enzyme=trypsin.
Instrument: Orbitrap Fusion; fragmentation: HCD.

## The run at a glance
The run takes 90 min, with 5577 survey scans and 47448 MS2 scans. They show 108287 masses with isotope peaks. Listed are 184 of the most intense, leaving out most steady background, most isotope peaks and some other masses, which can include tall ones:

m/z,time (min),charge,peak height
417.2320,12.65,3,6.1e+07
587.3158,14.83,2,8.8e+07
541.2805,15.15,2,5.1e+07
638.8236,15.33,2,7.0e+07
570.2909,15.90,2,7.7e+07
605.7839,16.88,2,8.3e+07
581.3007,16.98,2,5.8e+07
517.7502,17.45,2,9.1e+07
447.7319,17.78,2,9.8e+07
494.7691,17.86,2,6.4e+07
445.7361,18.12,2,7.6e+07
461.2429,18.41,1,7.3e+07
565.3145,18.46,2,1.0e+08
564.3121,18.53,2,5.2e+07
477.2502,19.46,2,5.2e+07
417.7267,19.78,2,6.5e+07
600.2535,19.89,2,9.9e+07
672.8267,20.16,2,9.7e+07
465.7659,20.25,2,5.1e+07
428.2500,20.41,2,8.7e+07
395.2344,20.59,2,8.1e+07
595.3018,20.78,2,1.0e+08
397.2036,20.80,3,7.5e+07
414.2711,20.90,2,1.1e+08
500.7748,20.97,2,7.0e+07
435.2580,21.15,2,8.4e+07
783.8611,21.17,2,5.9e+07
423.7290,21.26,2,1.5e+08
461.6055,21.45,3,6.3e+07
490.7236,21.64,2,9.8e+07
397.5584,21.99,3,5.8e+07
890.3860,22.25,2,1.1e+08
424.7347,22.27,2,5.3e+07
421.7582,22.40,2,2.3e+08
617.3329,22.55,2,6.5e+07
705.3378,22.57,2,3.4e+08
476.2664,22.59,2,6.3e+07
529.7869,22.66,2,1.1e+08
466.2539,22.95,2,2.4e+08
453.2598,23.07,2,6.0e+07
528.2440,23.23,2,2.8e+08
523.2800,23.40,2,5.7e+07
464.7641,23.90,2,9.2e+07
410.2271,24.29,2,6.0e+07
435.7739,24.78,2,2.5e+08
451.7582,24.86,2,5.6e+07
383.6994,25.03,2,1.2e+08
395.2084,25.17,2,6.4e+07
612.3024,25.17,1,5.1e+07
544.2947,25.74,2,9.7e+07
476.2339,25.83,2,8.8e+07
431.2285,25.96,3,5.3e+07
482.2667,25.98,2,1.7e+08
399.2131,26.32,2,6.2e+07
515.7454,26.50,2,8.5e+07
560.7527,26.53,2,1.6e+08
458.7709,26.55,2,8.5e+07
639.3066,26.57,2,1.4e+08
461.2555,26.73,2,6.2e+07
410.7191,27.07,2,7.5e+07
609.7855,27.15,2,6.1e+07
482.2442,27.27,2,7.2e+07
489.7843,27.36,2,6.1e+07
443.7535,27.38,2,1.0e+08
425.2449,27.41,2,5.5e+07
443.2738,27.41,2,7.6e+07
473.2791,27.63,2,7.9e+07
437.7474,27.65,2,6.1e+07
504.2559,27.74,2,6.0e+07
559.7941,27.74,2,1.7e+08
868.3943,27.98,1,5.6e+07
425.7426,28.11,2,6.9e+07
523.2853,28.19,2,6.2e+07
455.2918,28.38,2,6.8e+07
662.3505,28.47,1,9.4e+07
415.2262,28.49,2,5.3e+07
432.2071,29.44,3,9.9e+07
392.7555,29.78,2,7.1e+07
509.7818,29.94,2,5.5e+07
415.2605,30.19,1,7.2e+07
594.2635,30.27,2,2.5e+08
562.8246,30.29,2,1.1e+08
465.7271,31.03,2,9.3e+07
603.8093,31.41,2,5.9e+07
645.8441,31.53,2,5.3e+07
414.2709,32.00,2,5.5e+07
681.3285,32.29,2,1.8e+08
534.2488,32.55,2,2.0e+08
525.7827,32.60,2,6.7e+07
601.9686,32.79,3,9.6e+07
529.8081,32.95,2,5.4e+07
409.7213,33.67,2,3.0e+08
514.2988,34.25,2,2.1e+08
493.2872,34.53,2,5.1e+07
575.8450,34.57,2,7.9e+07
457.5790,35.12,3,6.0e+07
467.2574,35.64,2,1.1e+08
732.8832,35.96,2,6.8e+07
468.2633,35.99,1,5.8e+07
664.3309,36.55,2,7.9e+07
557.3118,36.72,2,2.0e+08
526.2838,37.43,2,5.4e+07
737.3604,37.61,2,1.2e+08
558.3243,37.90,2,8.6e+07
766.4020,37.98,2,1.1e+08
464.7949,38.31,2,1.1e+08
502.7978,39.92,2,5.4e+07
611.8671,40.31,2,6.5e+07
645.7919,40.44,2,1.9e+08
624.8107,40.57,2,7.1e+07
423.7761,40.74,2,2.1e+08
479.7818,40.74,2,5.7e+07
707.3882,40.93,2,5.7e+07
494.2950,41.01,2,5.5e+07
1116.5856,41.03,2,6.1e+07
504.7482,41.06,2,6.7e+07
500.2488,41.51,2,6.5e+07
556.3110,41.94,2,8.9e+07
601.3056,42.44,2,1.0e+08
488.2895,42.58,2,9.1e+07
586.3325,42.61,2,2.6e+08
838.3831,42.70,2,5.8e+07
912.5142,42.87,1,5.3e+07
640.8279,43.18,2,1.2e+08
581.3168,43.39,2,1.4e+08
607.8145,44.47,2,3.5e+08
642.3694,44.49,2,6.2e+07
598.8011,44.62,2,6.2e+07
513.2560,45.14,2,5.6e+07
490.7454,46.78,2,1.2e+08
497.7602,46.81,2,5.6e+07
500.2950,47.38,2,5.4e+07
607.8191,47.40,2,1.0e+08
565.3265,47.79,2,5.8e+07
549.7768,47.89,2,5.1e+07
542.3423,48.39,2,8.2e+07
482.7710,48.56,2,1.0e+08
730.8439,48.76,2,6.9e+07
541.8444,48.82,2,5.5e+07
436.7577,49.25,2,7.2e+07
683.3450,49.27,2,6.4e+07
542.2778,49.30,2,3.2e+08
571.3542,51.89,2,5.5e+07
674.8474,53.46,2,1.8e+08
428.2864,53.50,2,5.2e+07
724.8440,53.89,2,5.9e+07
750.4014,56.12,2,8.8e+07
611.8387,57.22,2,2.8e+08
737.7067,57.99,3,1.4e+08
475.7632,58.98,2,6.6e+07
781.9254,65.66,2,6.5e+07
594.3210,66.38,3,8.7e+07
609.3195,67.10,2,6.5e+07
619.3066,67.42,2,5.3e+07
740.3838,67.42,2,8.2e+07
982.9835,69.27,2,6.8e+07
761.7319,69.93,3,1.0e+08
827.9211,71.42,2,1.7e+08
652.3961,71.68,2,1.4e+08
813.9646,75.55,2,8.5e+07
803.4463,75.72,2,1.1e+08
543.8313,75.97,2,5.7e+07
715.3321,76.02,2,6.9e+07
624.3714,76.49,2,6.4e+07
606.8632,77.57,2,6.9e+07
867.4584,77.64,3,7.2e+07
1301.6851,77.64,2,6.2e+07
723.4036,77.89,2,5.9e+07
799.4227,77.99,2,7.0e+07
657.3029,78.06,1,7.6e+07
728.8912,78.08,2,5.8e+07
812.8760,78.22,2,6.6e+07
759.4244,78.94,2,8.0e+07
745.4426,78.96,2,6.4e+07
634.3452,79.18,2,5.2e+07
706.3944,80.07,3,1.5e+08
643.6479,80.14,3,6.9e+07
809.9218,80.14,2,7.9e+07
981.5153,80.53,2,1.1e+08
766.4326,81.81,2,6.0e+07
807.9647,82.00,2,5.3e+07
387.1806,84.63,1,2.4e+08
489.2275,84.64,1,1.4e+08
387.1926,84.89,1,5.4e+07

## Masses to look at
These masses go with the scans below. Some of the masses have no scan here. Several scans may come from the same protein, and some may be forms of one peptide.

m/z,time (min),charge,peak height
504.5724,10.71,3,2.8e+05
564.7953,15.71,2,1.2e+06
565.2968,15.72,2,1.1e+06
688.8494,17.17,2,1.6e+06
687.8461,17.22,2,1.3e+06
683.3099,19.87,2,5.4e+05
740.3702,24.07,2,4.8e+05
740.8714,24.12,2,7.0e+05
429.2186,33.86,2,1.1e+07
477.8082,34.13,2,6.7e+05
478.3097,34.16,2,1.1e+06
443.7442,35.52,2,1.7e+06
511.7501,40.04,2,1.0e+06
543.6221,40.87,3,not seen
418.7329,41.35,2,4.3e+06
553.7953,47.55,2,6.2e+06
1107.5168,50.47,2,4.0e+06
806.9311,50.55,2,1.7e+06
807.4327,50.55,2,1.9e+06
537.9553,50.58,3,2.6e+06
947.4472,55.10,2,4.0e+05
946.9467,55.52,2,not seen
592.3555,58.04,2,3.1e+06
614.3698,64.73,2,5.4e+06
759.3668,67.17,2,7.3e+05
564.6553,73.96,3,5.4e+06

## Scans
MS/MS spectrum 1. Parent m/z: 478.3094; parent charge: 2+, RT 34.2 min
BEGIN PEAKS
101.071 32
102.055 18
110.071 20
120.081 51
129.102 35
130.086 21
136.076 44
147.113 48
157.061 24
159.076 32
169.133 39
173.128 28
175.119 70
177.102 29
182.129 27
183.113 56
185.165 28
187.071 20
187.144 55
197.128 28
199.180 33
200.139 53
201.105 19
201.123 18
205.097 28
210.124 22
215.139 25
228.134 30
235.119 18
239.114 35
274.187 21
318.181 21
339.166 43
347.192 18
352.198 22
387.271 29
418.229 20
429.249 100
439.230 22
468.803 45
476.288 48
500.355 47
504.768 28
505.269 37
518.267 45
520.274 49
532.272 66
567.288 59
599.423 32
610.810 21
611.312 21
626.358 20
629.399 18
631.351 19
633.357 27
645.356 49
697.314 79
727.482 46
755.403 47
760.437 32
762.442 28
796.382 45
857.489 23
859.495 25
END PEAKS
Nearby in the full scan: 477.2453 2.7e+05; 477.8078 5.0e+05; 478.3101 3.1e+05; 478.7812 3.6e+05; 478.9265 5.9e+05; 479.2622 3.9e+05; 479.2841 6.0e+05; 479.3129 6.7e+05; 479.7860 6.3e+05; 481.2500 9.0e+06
Putative peptide: QVQVLLVR picked at isotope +1
Confidence: 99%
Peak identities:
101.071,a1+
175.119,y1+
200.139,a2+
210.124,b2-H2O+
228.134,b2+
274.187,y2+
339.166,b3-NH3+
387.271,y3+
468.803,parent-H2O++
500.355,y4+
599.423,y5+
727.482,y6+

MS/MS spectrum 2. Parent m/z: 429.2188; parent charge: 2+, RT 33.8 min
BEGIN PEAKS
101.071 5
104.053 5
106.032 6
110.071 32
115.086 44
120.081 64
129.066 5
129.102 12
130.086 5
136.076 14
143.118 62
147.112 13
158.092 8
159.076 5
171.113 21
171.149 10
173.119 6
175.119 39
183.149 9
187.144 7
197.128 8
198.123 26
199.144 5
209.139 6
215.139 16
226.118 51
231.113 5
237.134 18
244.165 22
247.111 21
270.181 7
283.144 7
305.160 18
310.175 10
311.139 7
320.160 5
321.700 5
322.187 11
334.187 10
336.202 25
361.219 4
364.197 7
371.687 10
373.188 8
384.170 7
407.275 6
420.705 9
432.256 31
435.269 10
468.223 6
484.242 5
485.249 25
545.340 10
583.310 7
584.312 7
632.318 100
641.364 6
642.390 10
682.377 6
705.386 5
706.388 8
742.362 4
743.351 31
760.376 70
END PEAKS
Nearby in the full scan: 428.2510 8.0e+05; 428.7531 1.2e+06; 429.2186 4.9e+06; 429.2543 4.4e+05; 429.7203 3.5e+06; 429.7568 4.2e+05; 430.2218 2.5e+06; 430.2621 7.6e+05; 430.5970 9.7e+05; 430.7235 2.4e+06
Putative peptide: GAPFYFR
Confidence: 95%
Peak identities:
101.071,a2+
120.081,F immonium
129.066,b2+
136.076,Y immonium
158.092,y1-NH3+
175.119,y1+
198.123,a3+
226.118,b3+
305.160,y2-NH3+
322.187,y2+
373.188,b4+
420.705,parent-NH3++
468.223,y3-NH3+
485.249,y3+
632.318,y4+

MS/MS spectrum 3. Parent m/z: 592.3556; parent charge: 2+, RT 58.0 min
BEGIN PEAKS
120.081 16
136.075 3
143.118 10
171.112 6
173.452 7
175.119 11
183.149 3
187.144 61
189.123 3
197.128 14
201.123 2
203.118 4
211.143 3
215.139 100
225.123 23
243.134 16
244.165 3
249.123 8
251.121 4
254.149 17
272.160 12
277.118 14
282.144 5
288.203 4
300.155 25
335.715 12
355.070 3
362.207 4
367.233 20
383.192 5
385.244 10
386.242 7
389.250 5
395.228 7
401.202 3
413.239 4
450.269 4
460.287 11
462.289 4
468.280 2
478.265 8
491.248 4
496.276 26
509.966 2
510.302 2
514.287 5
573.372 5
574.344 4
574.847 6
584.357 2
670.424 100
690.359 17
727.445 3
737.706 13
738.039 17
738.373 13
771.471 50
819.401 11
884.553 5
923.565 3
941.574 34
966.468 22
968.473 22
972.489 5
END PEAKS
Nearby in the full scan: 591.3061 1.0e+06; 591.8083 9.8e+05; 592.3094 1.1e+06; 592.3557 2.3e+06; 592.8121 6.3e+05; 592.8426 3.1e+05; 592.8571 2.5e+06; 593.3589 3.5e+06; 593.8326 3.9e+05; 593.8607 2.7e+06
Putative peptide: ELGLTPLATIR
Confidence: 99%
Peak identities:
143.118,int LG-CO
171.112,int LG
175.119,y1+
183.149,int PL-CO
211.143,int PL
215.139,a2+
225.123,b2-H2O+
243.134,b2+
272.160,a3+
282.144,b3-H2O+
288.203,y2+
300.155,b3+
335.715,y6++
385.244,a4+
386.242,y7++
389.250,y3+
395.228,b4-H2O+
413.239,b4+
460.287,y4+
462.289,y9-H2O++
496.276,b5-H2O+
514.287,b5+
573.372,y5+
670.424,y6+
771.471,y7+
884.553,y8+
923.565,y9-H2O+
941.574,y9+

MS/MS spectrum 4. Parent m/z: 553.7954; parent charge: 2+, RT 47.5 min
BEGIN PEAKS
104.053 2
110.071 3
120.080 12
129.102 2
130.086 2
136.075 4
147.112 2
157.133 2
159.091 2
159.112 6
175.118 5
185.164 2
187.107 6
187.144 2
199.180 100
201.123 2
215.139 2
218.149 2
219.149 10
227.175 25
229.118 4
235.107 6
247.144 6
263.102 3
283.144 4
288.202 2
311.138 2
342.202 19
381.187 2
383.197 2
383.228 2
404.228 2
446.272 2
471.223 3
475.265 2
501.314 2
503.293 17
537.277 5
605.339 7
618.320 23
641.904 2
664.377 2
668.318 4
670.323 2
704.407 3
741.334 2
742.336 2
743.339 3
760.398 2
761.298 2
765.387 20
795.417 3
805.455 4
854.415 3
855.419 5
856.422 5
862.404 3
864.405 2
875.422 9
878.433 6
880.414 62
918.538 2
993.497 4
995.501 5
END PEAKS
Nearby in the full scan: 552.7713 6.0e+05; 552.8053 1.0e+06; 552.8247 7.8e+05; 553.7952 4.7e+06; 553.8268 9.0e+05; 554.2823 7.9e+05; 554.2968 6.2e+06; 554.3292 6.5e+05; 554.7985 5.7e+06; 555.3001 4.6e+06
Putative peptide: not identified

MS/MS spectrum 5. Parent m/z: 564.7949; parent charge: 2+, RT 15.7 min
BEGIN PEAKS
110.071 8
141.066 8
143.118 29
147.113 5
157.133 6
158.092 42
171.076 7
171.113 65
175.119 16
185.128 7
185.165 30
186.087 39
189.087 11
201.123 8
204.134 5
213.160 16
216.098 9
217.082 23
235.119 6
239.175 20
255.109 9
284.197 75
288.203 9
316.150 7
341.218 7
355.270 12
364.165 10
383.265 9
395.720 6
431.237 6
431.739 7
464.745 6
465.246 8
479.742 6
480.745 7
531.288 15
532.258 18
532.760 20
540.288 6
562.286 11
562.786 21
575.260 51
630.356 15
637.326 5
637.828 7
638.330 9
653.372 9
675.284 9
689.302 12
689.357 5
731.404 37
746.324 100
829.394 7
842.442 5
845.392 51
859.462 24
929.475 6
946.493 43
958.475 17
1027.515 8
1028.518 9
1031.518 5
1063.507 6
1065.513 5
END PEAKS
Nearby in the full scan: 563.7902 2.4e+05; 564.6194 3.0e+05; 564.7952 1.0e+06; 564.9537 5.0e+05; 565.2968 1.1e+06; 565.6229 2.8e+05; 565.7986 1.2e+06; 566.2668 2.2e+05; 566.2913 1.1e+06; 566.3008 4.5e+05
Putative peptide: VALVGNPNC[+57.0215]GK
Confidence: 99%
Peak identities:
143.118,a2+
147.113,y1+
157.133,int AL-CO
171.113,b2+
185.128,int AL
185.165,int LV-CO
204.134,y2+
213.160,int LV
284.197,b3+
341.218,int ALVG
355.270,a4+
364.165,y3+
383.265,b4+
479.742,y9++
575.260,y5+
689.302,y6+
746.324,y7+
845.392,y8+
958.475,y9+

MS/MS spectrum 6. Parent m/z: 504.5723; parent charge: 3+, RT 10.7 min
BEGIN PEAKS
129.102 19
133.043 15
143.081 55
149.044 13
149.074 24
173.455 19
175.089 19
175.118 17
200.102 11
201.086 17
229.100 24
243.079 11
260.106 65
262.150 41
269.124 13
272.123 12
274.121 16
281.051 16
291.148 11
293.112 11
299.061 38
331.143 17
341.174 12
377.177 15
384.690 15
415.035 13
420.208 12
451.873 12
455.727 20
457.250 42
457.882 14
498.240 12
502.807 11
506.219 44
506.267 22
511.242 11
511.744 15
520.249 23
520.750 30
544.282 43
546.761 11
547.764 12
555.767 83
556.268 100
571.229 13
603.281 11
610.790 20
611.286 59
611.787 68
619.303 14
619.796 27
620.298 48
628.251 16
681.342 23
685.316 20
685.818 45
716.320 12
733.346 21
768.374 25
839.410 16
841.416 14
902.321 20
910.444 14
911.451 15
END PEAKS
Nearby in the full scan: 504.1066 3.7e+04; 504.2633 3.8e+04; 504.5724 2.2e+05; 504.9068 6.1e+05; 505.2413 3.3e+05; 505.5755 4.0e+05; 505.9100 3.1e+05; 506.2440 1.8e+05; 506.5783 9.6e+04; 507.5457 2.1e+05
Putative peptide: AAMQAEAASHSPQGR
Confidence: 99%
Peak identities:
143.081,b2+
175.118,y1+
272.123,int AEA
274.121,b3+
331.143,int AMQ
341.174,y6++
384.690,y7++
420.208,y8++
455.727,y9++
457.250,y4+
511.242,y10-H2O++
520.249,y10++
520.750,y10++ isotope
544.282,y5+
546.761,y11-H2O++
555.767,y11++
556.268,y11++ isotope
610.790,y12-H2O++
611.286,y12-NH3++
611.787,y12-NH3++ isotope
619.796,y12++
681.342,y6+
685.316,y13++
768.374,y7+
839.410,y8+
910.444,y9+
911.451,y9+ isotope

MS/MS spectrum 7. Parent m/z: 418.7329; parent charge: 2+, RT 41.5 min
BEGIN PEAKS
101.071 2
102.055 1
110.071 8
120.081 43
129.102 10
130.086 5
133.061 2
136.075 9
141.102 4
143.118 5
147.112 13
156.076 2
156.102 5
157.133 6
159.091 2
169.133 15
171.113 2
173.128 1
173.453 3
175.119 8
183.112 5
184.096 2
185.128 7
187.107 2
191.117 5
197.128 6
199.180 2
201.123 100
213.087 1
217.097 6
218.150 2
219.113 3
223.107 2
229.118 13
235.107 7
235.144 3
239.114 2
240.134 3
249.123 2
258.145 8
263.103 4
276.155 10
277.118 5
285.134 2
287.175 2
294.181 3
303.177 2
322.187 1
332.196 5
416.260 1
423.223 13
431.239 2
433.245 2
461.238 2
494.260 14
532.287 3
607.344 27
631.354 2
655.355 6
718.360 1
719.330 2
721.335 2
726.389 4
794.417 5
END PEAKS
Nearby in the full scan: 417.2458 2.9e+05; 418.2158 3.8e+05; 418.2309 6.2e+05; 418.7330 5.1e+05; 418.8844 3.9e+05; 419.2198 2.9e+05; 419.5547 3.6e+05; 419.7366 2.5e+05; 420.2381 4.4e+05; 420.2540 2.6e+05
Putative peptide: DILAFEK picked at isotope +1
Confidence: 99%
Peak identities:
102.055,E immonium
120.081,F immonium
129.102,y1-H2O+
130.086,y1-NH3+
147.112,y1+
157.133,int LA-CO
185.128,int LA
191.117,int AF-CO
201.123,a2+
219.113,int AF
229.118,b2+
249.123,int FE-CO
258.145,y2-H2O+
276.155,y2+
277.118,int FE
332.196,int LAF
423.223,y3+
461.238,int LAFE
494.260,y4+
607.344,y5+

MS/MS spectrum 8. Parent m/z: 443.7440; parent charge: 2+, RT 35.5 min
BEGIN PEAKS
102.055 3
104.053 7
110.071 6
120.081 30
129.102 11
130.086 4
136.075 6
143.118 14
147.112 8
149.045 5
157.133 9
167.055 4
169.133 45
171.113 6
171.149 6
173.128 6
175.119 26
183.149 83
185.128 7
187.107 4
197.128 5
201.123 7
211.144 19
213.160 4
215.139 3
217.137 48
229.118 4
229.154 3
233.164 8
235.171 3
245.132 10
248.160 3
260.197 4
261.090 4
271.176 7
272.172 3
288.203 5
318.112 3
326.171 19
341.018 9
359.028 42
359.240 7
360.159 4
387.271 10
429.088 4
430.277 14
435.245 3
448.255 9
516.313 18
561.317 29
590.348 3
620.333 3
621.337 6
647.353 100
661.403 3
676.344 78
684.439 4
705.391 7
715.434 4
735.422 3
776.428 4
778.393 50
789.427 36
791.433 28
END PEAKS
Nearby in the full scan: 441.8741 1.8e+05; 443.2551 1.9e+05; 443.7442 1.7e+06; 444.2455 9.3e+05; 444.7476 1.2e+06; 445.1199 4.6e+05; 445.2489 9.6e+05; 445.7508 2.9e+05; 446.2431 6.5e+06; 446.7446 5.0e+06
Putative peptide: PLDMAALR
Confidence: 99%
Peak identities:
104.053,M immonium
175.119,y1+
183.149,a2+
211.144,b2+
271.176,y2-NH3+
288.203,y2+
318.112,int DMA
326.171,b3+
359.240,y3+
360.159,int LDM
430.277,y4+
561.317,y5+
676.344,y6+
789.427,y7+

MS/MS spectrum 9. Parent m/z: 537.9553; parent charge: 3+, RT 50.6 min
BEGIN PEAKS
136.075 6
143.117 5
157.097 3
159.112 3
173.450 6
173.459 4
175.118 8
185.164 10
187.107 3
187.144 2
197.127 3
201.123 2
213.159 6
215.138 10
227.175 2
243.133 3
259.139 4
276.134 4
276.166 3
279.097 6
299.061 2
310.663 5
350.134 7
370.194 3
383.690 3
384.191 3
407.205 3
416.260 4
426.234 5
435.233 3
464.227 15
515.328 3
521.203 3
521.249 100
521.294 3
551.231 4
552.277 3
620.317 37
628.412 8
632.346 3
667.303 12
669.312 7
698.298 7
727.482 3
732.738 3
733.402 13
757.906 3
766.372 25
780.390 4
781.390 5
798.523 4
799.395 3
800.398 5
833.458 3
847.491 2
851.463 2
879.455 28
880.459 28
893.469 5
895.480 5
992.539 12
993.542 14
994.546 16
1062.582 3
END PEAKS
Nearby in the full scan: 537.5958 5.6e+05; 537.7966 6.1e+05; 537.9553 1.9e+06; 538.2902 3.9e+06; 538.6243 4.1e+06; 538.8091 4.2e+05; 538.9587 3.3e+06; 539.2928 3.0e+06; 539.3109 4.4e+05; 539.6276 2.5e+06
Putative peptide: VSDIHDVILVGGMTR
Confidence: 99%
Peak identities:
157.097,int VG
159.112,a2+
175.118,y1+
185.164,int VI-CO
187.107,b2+
213.159,int VI
227.175,int IL
259.139,y2-NH3+
276.166,y2+
310.663,y6++
383.690,b7++
407.205,y3+
464.227,y4+
521.249,y5+
552.277,b5+
620.317,y6+
667.303,b6+
733.402,y7+
766.372,b7+
851.463,a8+
879.455,b8+
880.459,b8+ isotope
992.539,b9+
993.542,b9+ isotope
994.546,b9+ 2nd isotope

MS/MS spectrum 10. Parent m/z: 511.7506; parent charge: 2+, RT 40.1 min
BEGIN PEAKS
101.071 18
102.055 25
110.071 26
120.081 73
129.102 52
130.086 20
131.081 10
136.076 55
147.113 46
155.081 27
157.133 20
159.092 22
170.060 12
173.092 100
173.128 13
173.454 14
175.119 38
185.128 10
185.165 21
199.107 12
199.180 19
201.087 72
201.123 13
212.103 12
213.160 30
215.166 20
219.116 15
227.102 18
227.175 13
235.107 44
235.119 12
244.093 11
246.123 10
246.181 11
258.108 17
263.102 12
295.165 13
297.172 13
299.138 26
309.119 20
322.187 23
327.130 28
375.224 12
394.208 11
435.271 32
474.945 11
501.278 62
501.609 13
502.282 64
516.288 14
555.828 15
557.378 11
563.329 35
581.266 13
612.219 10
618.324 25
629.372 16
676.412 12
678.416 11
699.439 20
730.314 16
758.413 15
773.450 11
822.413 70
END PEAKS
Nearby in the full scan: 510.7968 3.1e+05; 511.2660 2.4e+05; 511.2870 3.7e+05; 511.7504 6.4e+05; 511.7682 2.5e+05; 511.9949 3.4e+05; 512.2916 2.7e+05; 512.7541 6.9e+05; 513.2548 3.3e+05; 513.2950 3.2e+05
Putative peptide: AEGFGWEVK
Confidence: 99%
Peak identities:
102.055,E immonium
120.081,F immonium
129.102,y1-H2O+
130.086,y1-NH3+
147.113,y1+
159.092,W immonium
173.092,a2+
201.087,b2+
246.181,y2+
258.108,b3+
375.224,y3+
618.324,y5+
822.413,y7+

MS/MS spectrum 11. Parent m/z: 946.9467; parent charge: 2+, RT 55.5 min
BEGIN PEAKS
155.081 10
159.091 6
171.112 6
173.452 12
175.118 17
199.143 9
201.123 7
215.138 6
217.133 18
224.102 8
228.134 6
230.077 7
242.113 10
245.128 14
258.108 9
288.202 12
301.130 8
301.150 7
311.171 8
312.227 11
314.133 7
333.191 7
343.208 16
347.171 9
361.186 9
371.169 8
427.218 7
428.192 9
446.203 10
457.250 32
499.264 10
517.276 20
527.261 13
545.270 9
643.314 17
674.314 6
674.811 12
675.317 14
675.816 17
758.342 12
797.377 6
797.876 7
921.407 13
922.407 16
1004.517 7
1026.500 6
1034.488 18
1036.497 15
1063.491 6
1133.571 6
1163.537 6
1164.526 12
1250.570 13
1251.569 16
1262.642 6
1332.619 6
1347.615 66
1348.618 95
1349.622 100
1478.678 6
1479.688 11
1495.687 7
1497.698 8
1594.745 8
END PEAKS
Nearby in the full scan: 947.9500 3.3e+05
Putative peptide: VGSGPFPSELYDADNPAR picked at isotope +1
Confidence: 99%
Peak identities:
175.118,y1+
224.102,int SGP-H2O
242.113,int SGP
301.150,b4+
314.133,int PSE
343.208,y3+
427.218,int PSEL
457.250,y4+
517.276,a6+
527.261,b6-H2O+
545.270,b6+
643.314,y6+
674.314,y12++
674.811,y12++ isotope
675.317,y12++ 2nd isotope
675.816,y12++ 3rd isotope
758.342,y7+
921.407,y8+
922.407,y8+ isotope
1034.488,y9+
1163.537,y10+
1250.570,y11+
1251.569,y11+ isotope
1347.615,y12+
1348.618,y12+ isotope
1349.622,y12+ 2nd isotope

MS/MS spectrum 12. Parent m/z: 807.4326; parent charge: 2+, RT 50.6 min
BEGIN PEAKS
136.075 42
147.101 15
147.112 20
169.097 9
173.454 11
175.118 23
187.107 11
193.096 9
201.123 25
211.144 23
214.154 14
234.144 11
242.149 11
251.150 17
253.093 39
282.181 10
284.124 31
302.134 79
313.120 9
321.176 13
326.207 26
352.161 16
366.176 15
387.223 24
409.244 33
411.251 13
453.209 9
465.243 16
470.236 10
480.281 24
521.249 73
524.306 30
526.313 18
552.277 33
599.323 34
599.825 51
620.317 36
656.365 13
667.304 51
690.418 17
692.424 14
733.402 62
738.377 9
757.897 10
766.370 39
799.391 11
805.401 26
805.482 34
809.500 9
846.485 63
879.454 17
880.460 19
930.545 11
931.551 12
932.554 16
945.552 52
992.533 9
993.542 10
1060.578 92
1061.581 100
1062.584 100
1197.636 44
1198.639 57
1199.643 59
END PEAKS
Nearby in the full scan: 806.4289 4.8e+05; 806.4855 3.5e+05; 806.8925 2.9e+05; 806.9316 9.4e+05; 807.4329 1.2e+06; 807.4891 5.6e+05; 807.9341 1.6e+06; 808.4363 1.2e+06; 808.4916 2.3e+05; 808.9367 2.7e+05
Putative peptide: VSDIHDVILVGGMTR picked at isotope +2
Confidence: 99%
Peak identities:
169.097,b2-H2O+
175.118,y1+
187.107,b2+
251.150,int IH
253.093,int HD
284.124,b3-H2O+
302.134,b3+
352.161,int HDV
366.176,int DIH
453.209,int SDIH
465.243,int IHDV
521.249,y5+
552.277,b5+
599.323,y11++
599.825,y11++ isotope
620.317,y6+
667.304,b6+
733.402,y7+
738.377,a7+
766.370,b7+
846.485,y8+
879.454,b8+
880.460,b8+ isotope
945.552,y9+
992.533,b9+
993.542,b9+ isotope
1060.578,y10+
1061.581,y10+ isotope
1062.584,y10+ 2nd isotope
1197.636,y11+
1198.639,y11+ isotope
1199.643,y11+ 2nd isotope

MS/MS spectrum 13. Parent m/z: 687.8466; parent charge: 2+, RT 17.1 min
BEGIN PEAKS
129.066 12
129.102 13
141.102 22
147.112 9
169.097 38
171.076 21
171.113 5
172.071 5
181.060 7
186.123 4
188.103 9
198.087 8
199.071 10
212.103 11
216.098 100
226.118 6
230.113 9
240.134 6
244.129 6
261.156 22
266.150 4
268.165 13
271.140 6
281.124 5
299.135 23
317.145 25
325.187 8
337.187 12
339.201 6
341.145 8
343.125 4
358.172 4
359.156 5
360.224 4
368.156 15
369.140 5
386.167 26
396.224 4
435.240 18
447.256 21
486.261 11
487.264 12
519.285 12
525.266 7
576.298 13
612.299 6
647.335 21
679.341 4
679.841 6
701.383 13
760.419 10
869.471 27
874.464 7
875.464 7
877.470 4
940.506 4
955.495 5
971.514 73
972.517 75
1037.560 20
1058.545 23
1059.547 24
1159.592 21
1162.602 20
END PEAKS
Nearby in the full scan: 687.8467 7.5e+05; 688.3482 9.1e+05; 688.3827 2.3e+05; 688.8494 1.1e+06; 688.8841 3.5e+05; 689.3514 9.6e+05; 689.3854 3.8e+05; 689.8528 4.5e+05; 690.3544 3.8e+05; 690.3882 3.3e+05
Putative peptide: TNTSPNLAESVNK
Confidence: 99%
Peak identities:
129.102,y1-H2O+
147.112,y1+
188.103,a2+
198.087,b2-H2O+
199.071,b2-NH3+
212.103,int PN
216.098,b2+
244.129,y2-NH3+
261.156,y2+
299.135,b3-H2O+
317.145,b3+
325.187,int PNL
360.224,y3+
386.167,b4-H2O+
396.224,int PNLA
447.256,y4+
486.261,y9++
525.266,int PNLAE
576.298,y5+
612.299,int PNLAES
647.335,y6+
760.419,y7+
874.464,y8+
875.464,y8+ isotope
971.514,y9+
972.517,y9+ isotope
1058.545,y10+
1059.547,y10+ isotope
1159.592,y11+

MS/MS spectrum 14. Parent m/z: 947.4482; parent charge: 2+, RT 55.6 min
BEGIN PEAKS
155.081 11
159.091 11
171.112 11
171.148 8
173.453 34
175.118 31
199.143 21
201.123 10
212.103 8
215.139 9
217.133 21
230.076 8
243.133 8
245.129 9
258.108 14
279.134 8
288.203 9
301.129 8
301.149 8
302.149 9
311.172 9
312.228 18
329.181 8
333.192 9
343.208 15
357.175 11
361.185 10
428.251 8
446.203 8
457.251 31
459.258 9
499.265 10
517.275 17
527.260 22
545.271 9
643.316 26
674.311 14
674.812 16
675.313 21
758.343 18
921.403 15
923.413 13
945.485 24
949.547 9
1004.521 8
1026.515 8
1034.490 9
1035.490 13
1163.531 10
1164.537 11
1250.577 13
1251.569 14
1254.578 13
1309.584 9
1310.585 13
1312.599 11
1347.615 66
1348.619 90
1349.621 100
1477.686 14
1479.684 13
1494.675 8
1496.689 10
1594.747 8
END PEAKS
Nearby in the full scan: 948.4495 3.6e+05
Putative peptide: VGSGPFPSELYDADNPAR picked at isotope +2
Confidence: 99%
Peak identities:
175.118,y1+
301.149,b4+
302.149,int GPF
343.208,y3+
457.251,y4+
517.275,a6+
527.260,b6-H2O+
545.271,b6+
643.316,y6+
674.311,y12++
674.812,y12++ isotope
675.313,y12++ 2nd isotope
758.343,y7+
921.403,y8+
1034.490,y9+
1035.490,y9+ isotope
1163.531,y10+
1164.537,y10+ isotope
1347.615,y12+
1348.619,y12+ isotope
1349.621,y12+ 2nd isotope
1494.675,y13+

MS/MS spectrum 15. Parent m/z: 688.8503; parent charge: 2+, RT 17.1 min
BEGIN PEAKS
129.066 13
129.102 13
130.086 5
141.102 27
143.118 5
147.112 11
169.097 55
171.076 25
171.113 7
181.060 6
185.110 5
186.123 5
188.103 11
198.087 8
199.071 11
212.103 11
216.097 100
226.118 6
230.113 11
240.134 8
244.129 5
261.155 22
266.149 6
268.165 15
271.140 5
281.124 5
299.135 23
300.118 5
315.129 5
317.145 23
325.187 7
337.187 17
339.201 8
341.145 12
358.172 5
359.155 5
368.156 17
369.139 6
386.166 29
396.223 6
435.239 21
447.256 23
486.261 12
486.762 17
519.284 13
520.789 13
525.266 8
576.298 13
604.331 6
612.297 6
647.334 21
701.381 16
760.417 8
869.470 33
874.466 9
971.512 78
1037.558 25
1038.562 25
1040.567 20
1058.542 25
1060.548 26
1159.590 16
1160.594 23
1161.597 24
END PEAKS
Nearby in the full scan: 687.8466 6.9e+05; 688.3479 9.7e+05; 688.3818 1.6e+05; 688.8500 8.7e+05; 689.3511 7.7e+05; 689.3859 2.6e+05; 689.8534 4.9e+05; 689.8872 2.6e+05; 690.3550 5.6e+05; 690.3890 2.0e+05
Putative peptide: TNTSPNLAESVNK picked at isotope +2
Confidence: 99%
Peak identities:
129.102,y1-H2O+
130.086,y1-NH3+
147.112,y1+
188.103,a2+
198.087,b2-H2O+
199.071,b2-NH3+
212.103,int PN
216.097,b2+
244.129,y2-NH3+
261.155,y2+
299.135,b3-H2O+
300.118,b3-NH3+
317.145,b3+
325.187,int PNL
386.166,b4-H2O+
396.223,int PNLA
447.256,y4+
486.261,y9++
486.762,y9++ isotope
525.266,int PNLAE
576.298,y5+
612.297,int PNLAES
647.334,y6+
760.417,y7+
874.466,y8+
971.512,y9+
1058.542,y10+
1159.590,y11+
1160.594,y11+ isotope
1161.597,y11+ 2nd isotope

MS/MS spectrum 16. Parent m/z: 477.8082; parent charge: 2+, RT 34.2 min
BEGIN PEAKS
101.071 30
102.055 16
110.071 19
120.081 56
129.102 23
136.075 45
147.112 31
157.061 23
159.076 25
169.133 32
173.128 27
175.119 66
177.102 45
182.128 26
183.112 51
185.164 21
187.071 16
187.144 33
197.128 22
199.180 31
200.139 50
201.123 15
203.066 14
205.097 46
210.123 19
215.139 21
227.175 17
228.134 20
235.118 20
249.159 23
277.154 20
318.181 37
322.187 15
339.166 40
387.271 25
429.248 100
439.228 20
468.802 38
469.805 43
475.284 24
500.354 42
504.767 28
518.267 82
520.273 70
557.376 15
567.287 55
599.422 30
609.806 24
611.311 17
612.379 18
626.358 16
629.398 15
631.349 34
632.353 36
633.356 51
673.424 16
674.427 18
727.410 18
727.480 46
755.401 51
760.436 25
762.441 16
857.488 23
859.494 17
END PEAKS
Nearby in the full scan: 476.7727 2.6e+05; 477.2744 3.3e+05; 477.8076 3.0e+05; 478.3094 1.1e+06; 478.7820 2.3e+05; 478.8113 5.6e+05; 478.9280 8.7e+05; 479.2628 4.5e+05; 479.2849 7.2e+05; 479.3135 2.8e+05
Putative peptide: QVQVLLVR
Confidence: 99%
Peak identities:
101.071,a1+
175.119,y1+
200.139,a2+
210.123,b2-H2O+
228.134,b2+
339.166,b3-NH3+
387.271,y3+
468.802,parent-H2O++
500.354,y4+
599.422,y5+
727.480,y6+

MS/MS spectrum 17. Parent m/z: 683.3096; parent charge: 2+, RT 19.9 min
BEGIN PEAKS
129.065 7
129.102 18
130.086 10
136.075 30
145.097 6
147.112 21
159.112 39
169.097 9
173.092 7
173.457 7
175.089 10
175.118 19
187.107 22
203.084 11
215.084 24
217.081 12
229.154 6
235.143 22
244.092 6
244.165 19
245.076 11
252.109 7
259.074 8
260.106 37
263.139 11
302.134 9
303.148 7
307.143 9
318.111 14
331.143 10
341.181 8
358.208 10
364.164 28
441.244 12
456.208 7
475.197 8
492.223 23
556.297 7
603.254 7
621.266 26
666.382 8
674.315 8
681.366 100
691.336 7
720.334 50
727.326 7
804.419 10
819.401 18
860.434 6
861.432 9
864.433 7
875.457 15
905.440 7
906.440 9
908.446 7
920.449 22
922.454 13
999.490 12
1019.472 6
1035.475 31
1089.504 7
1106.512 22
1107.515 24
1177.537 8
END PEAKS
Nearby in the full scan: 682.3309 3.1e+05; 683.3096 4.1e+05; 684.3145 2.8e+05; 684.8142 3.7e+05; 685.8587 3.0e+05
Putative peptide: GAMADTVVEQGC[+57.0215]K
Confidence: 99%
Peak identities:
129.065,b2+
129.102,y1-H2O+
130.086,y1-NH3+
147.112,y1+
260.106,b3+
303.148,a4+
307.143,y2+
318.111,int MAD
331.143,b4+
364.164,y3+
475.197,y4-NH3+
492.223,y4+
603.254,y5-H2O+
621.266,y5+
720.334,y6+
819.401,y7+
920.449,y8+
1035.475,y9+
1106.512,y10+
1107.515,y10+ isotope

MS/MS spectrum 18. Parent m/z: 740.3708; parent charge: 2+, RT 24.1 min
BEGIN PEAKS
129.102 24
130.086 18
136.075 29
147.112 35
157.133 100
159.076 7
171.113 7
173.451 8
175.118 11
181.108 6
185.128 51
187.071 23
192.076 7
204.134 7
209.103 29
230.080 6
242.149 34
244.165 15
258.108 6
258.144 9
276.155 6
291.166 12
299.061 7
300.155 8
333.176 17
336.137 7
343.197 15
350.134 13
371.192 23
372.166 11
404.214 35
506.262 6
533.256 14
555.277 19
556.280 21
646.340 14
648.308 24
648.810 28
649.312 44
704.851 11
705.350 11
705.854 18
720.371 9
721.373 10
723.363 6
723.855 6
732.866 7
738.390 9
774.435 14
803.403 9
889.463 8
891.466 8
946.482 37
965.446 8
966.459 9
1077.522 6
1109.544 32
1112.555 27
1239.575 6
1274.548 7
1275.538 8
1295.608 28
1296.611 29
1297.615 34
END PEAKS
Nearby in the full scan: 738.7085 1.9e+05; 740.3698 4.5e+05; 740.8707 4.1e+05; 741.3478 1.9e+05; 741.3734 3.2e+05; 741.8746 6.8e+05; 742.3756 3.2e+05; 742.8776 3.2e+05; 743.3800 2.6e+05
Putative peptide: ALGEYGDKLEAGEK
Confidence: 99%
Peak identities:
129.102,y1-H2O+
130.086,y1-NH3+
136.075,Y immonium
147.112,y1+
157.133,a2+
159.076,int GE-CO
171.113,int LG
185.128,b2+
187.071,int GE
242.149,b3+
258.108,int EAG
258.144,y2-H2O+
276.155,y2+
300.155,int LGE
333.176,y3+
343.197,a4+
350.134,int GEY
371.192,b4+
404.214,y4+
533.256,y5+
555.277,y10++
646.340,y6+
648.308,y12++
648.810,y12++ isotope
649.312,y12++ 2nd isotope
704.851,y13++
705.350,y13++ isotope
705.854,y13++ 2nd isotope
774.435,y7+
889.463,y8+
946.482,y9+
1109.544,y10+
1295.608,y12+
1296.611,y12+ isotope
1297.615,y12+ 2nd isotope

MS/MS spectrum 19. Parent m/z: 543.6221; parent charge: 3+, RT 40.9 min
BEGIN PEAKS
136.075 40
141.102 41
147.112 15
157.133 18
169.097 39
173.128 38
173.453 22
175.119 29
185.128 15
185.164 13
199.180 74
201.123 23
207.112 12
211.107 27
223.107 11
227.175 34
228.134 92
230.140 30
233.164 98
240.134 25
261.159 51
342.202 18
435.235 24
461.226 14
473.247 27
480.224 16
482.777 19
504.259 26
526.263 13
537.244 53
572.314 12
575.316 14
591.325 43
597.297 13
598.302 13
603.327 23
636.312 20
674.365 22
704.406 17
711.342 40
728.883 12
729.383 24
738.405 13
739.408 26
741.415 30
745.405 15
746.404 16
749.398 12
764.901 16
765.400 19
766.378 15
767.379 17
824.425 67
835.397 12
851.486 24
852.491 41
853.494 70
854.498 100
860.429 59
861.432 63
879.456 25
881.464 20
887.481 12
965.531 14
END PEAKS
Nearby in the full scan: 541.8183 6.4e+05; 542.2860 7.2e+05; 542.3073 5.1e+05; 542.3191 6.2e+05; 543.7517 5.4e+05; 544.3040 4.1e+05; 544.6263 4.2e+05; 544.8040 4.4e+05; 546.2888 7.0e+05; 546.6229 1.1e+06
Putative peptide: VSDIHDVILVGGM[+15.9949]TR picked at isotope +1
Confidence: 99%
Peak identities:
169.097,b2-H2O+
175.119,y1+
473.247,y5-CH4SO+
480.224,y4+
537.244,y5+
572.314,y6-CH4SO+
603.327,b12++
636.312,y6+
749.398,y7+
764.901,y14++
765.400,y14++ isotope
766.378,b7+
767.379,b7+ isotope
879.456,b8+

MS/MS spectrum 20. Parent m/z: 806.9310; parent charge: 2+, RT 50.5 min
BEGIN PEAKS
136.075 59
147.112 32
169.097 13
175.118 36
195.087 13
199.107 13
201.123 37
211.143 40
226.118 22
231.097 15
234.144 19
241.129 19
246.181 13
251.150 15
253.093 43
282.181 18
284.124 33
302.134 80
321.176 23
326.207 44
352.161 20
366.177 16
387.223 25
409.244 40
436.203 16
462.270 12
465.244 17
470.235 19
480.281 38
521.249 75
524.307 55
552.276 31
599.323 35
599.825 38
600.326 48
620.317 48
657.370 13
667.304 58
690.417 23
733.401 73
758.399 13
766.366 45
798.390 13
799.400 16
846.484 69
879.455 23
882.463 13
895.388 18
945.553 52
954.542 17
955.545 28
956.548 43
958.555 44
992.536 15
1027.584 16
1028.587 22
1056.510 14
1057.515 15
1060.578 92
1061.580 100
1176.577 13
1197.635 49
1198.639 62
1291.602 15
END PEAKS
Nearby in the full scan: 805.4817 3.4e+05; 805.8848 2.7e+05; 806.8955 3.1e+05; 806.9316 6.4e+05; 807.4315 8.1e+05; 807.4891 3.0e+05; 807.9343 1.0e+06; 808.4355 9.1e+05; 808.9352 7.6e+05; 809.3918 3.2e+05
Putative peptide: VSDIHDVILVGGMTR picked at isotope +1
Confidence: 99%
Peak identities:
169.097,b2-H2O+
175.118,y1+
284.124,b3-H2O+
302.134,b3+
352.161,int HDV
366.177,int DIH
465.244,int IHDV
521.249,y5+
552.276,b5+
599.323,y11++
599.825,y11++ isotope
600.326,y11++ 2nd isotope
620.317,y6+
667.304,b6+
733.401,y7+
766.366,b7+
846.484,y8+
879.455,b8+
945.553,y9+
992.536,b9+
1060.578,y10+
1061.580,y10+ isotope
1197.635,y11+
1198.639,y11+ isotope

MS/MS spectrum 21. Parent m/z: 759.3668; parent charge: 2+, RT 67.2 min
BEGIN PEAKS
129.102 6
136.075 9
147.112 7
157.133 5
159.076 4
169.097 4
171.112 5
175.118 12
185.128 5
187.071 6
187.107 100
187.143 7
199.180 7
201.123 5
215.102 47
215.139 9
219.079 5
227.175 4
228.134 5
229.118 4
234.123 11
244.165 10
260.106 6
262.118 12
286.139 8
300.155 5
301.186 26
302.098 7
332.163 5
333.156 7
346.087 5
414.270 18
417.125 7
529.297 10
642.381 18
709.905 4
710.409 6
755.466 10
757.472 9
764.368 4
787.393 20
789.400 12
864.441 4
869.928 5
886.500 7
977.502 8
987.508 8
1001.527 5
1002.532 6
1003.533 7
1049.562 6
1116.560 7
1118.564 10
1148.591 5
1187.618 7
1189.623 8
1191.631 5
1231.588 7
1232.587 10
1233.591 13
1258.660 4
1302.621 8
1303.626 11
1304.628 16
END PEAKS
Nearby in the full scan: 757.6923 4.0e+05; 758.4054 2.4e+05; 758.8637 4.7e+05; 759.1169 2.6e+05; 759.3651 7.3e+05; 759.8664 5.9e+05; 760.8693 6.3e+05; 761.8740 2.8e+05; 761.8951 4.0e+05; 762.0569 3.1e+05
Putative peptide: DVADDDMILDIGPK picked at isotope +1
Confidence: 99%
Peak identities:
129.102,y1-H2O+
147.112,y1+
159.076,int AD-CO
171.112,int VA
187.071,int AD
187.107,a2+
199.180,int IL-CO
201.123,int LD-CO
215.102,b2+
227.175,int IL
229.118,int LD
244.165,y2+
286.139,b3+
301.186,y3+
302.098,int ADD
346.087,int DDD
414.270,y4+
417.125,int ADDD
529.297,y5+
642.381,y6+
755.466,y7+
886.500,y8+
1001.527,y9+
1002.532,y9+ isotope
1003.533,y9+ 2nd isotope
1116.560,y10+
1231.588,y11+
1232.587,y11+ isotope
1233.591,y11+ 2nd isotope
1302.621,y12+
1303.626,y12+ isotope
1304.628,y12+ 2nd isotope

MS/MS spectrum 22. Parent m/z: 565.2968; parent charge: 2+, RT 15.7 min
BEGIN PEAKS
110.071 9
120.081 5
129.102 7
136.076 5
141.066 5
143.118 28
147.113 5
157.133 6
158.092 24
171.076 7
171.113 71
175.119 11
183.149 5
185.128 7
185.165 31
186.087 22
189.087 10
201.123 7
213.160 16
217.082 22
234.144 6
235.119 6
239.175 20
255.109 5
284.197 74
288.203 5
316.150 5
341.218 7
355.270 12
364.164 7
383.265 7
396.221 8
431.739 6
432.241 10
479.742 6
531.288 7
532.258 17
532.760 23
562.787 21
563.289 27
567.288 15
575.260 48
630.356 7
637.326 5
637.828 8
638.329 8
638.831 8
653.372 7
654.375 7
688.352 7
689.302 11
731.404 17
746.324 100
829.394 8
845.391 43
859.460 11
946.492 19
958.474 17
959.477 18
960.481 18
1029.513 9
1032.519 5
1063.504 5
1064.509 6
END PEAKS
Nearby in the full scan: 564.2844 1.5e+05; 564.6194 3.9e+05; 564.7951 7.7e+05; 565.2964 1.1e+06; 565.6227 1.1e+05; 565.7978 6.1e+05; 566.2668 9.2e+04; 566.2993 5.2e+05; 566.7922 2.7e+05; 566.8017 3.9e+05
Putative peptide: VALVGNPNC[+57.0215]GK picked at isotope +1
Confidence: 99%
Peak identities:
129.102,y1-H2O+
143.118,a2+
147.113,y1+
157.133,int AL-CO
171.113,b2+
185.128,int AL
185.165,int LV-CO
213.160,int LV
284.197,b3+
341.218,int ALVG
355.270,a4+
364.164,y3+
383.265,b4+
479.742,y9++
575.260,y5+
689.302,y6+
746.324,y7+
845.391,y8+
958.474,y9+
959.477,y9+ isotope
960.481,y9+ 2nd isotope
1029.513,y10+

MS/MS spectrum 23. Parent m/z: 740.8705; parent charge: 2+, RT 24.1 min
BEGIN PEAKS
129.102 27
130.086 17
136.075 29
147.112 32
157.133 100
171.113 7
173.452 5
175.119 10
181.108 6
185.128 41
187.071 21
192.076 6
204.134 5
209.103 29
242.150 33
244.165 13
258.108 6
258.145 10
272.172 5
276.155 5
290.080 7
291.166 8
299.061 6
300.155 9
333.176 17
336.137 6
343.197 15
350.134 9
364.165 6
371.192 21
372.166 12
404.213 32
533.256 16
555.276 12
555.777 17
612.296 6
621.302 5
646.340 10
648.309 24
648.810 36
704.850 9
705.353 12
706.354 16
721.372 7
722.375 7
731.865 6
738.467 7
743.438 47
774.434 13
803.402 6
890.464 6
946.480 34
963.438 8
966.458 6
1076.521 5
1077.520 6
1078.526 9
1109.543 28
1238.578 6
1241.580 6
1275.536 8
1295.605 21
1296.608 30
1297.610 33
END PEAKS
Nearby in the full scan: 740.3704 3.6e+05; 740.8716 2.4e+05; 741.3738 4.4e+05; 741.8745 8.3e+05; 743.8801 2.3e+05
Putative peptide: ALGEYGDKLEAGEK picked at isotope +1
Confidence: 99%
Peak identities:
129.102,y1-H2O+
130.086,y1-NH3+
136.075,Y immonium
147.112,y1+
157.133,a2+
171.113,int LG
185.128,b2+
187.071,int GE
242.150,b3+
258.108,int EAG
258.145,y2-H2O+
276.155,y2+
300.155,int LGE
333.176,y3+
343.197,a4+
350.134,int GEY
371.192,b4+
404.213,y4+
533.256,y5+
555.276,y10++
555.777,y10++ isotope
646.340,y6+
648.309,y12++
648.810,y12++ isotope
704.850,y13++
705.353,y13++ isotope
774.434,y7+
946.480,y9+
1076.521,b10+
1077.520,b10+ isotope
1109.543,y10+
1238.578,y11+
1295.605,y12+
1296.608,y12+ isotope
1297.610,y12+ 2nd isotope

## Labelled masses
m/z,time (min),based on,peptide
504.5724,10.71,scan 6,AAMQAEAASHSPQGR
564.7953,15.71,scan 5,VALVGNPNC[+57.0215]GK
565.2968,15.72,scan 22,VALVGNPNC[+57.0215]GK picked at isotope +1
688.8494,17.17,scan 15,TNTSPNLAESVNK picked at isotope +2
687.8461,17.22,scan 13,TNTSPNLAESVNK
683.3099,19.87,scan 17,GAMADTVVEQGC[+57.0215]K
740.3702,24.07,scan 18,ALGEYGDKLEAGEK
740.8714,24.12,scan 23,ALGEYGDKLEAGEK picked at isotope +1
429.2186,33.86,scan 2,GAPFYFR
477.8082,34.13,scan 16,QVQVLLVR
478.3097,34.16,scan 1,QVQVLLVR picked at isotope +1
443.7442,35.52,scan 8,PLDMAALR
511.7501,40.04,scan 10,AEGFGWEVK
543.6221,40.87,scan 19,VSDIHDVILVGGM[+15.9949]TR picked at isotope +1
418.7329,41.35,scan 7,DILAFEK picked at isotope +1
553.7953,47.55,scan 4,unknown
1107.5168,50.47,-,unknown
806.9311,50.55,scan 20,VSDIHDVILVGGMTR picked at isotope +1
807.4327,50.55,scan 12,VSDIHDVILVGGMTR picked at isotope +2
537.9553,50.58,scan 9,VSDIHDVILVGGMTR
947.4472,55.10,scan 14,VGSGPFPSELYDADNPAR picked at isotope +2
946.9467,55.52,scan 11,VGSGPFPSELYDADNPAR picked at isotope +1
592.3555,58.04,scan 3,ELGLTPLATIR
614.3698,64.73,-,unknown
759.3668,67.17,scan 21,DVADDDMILDIGPK picked at isotope +1
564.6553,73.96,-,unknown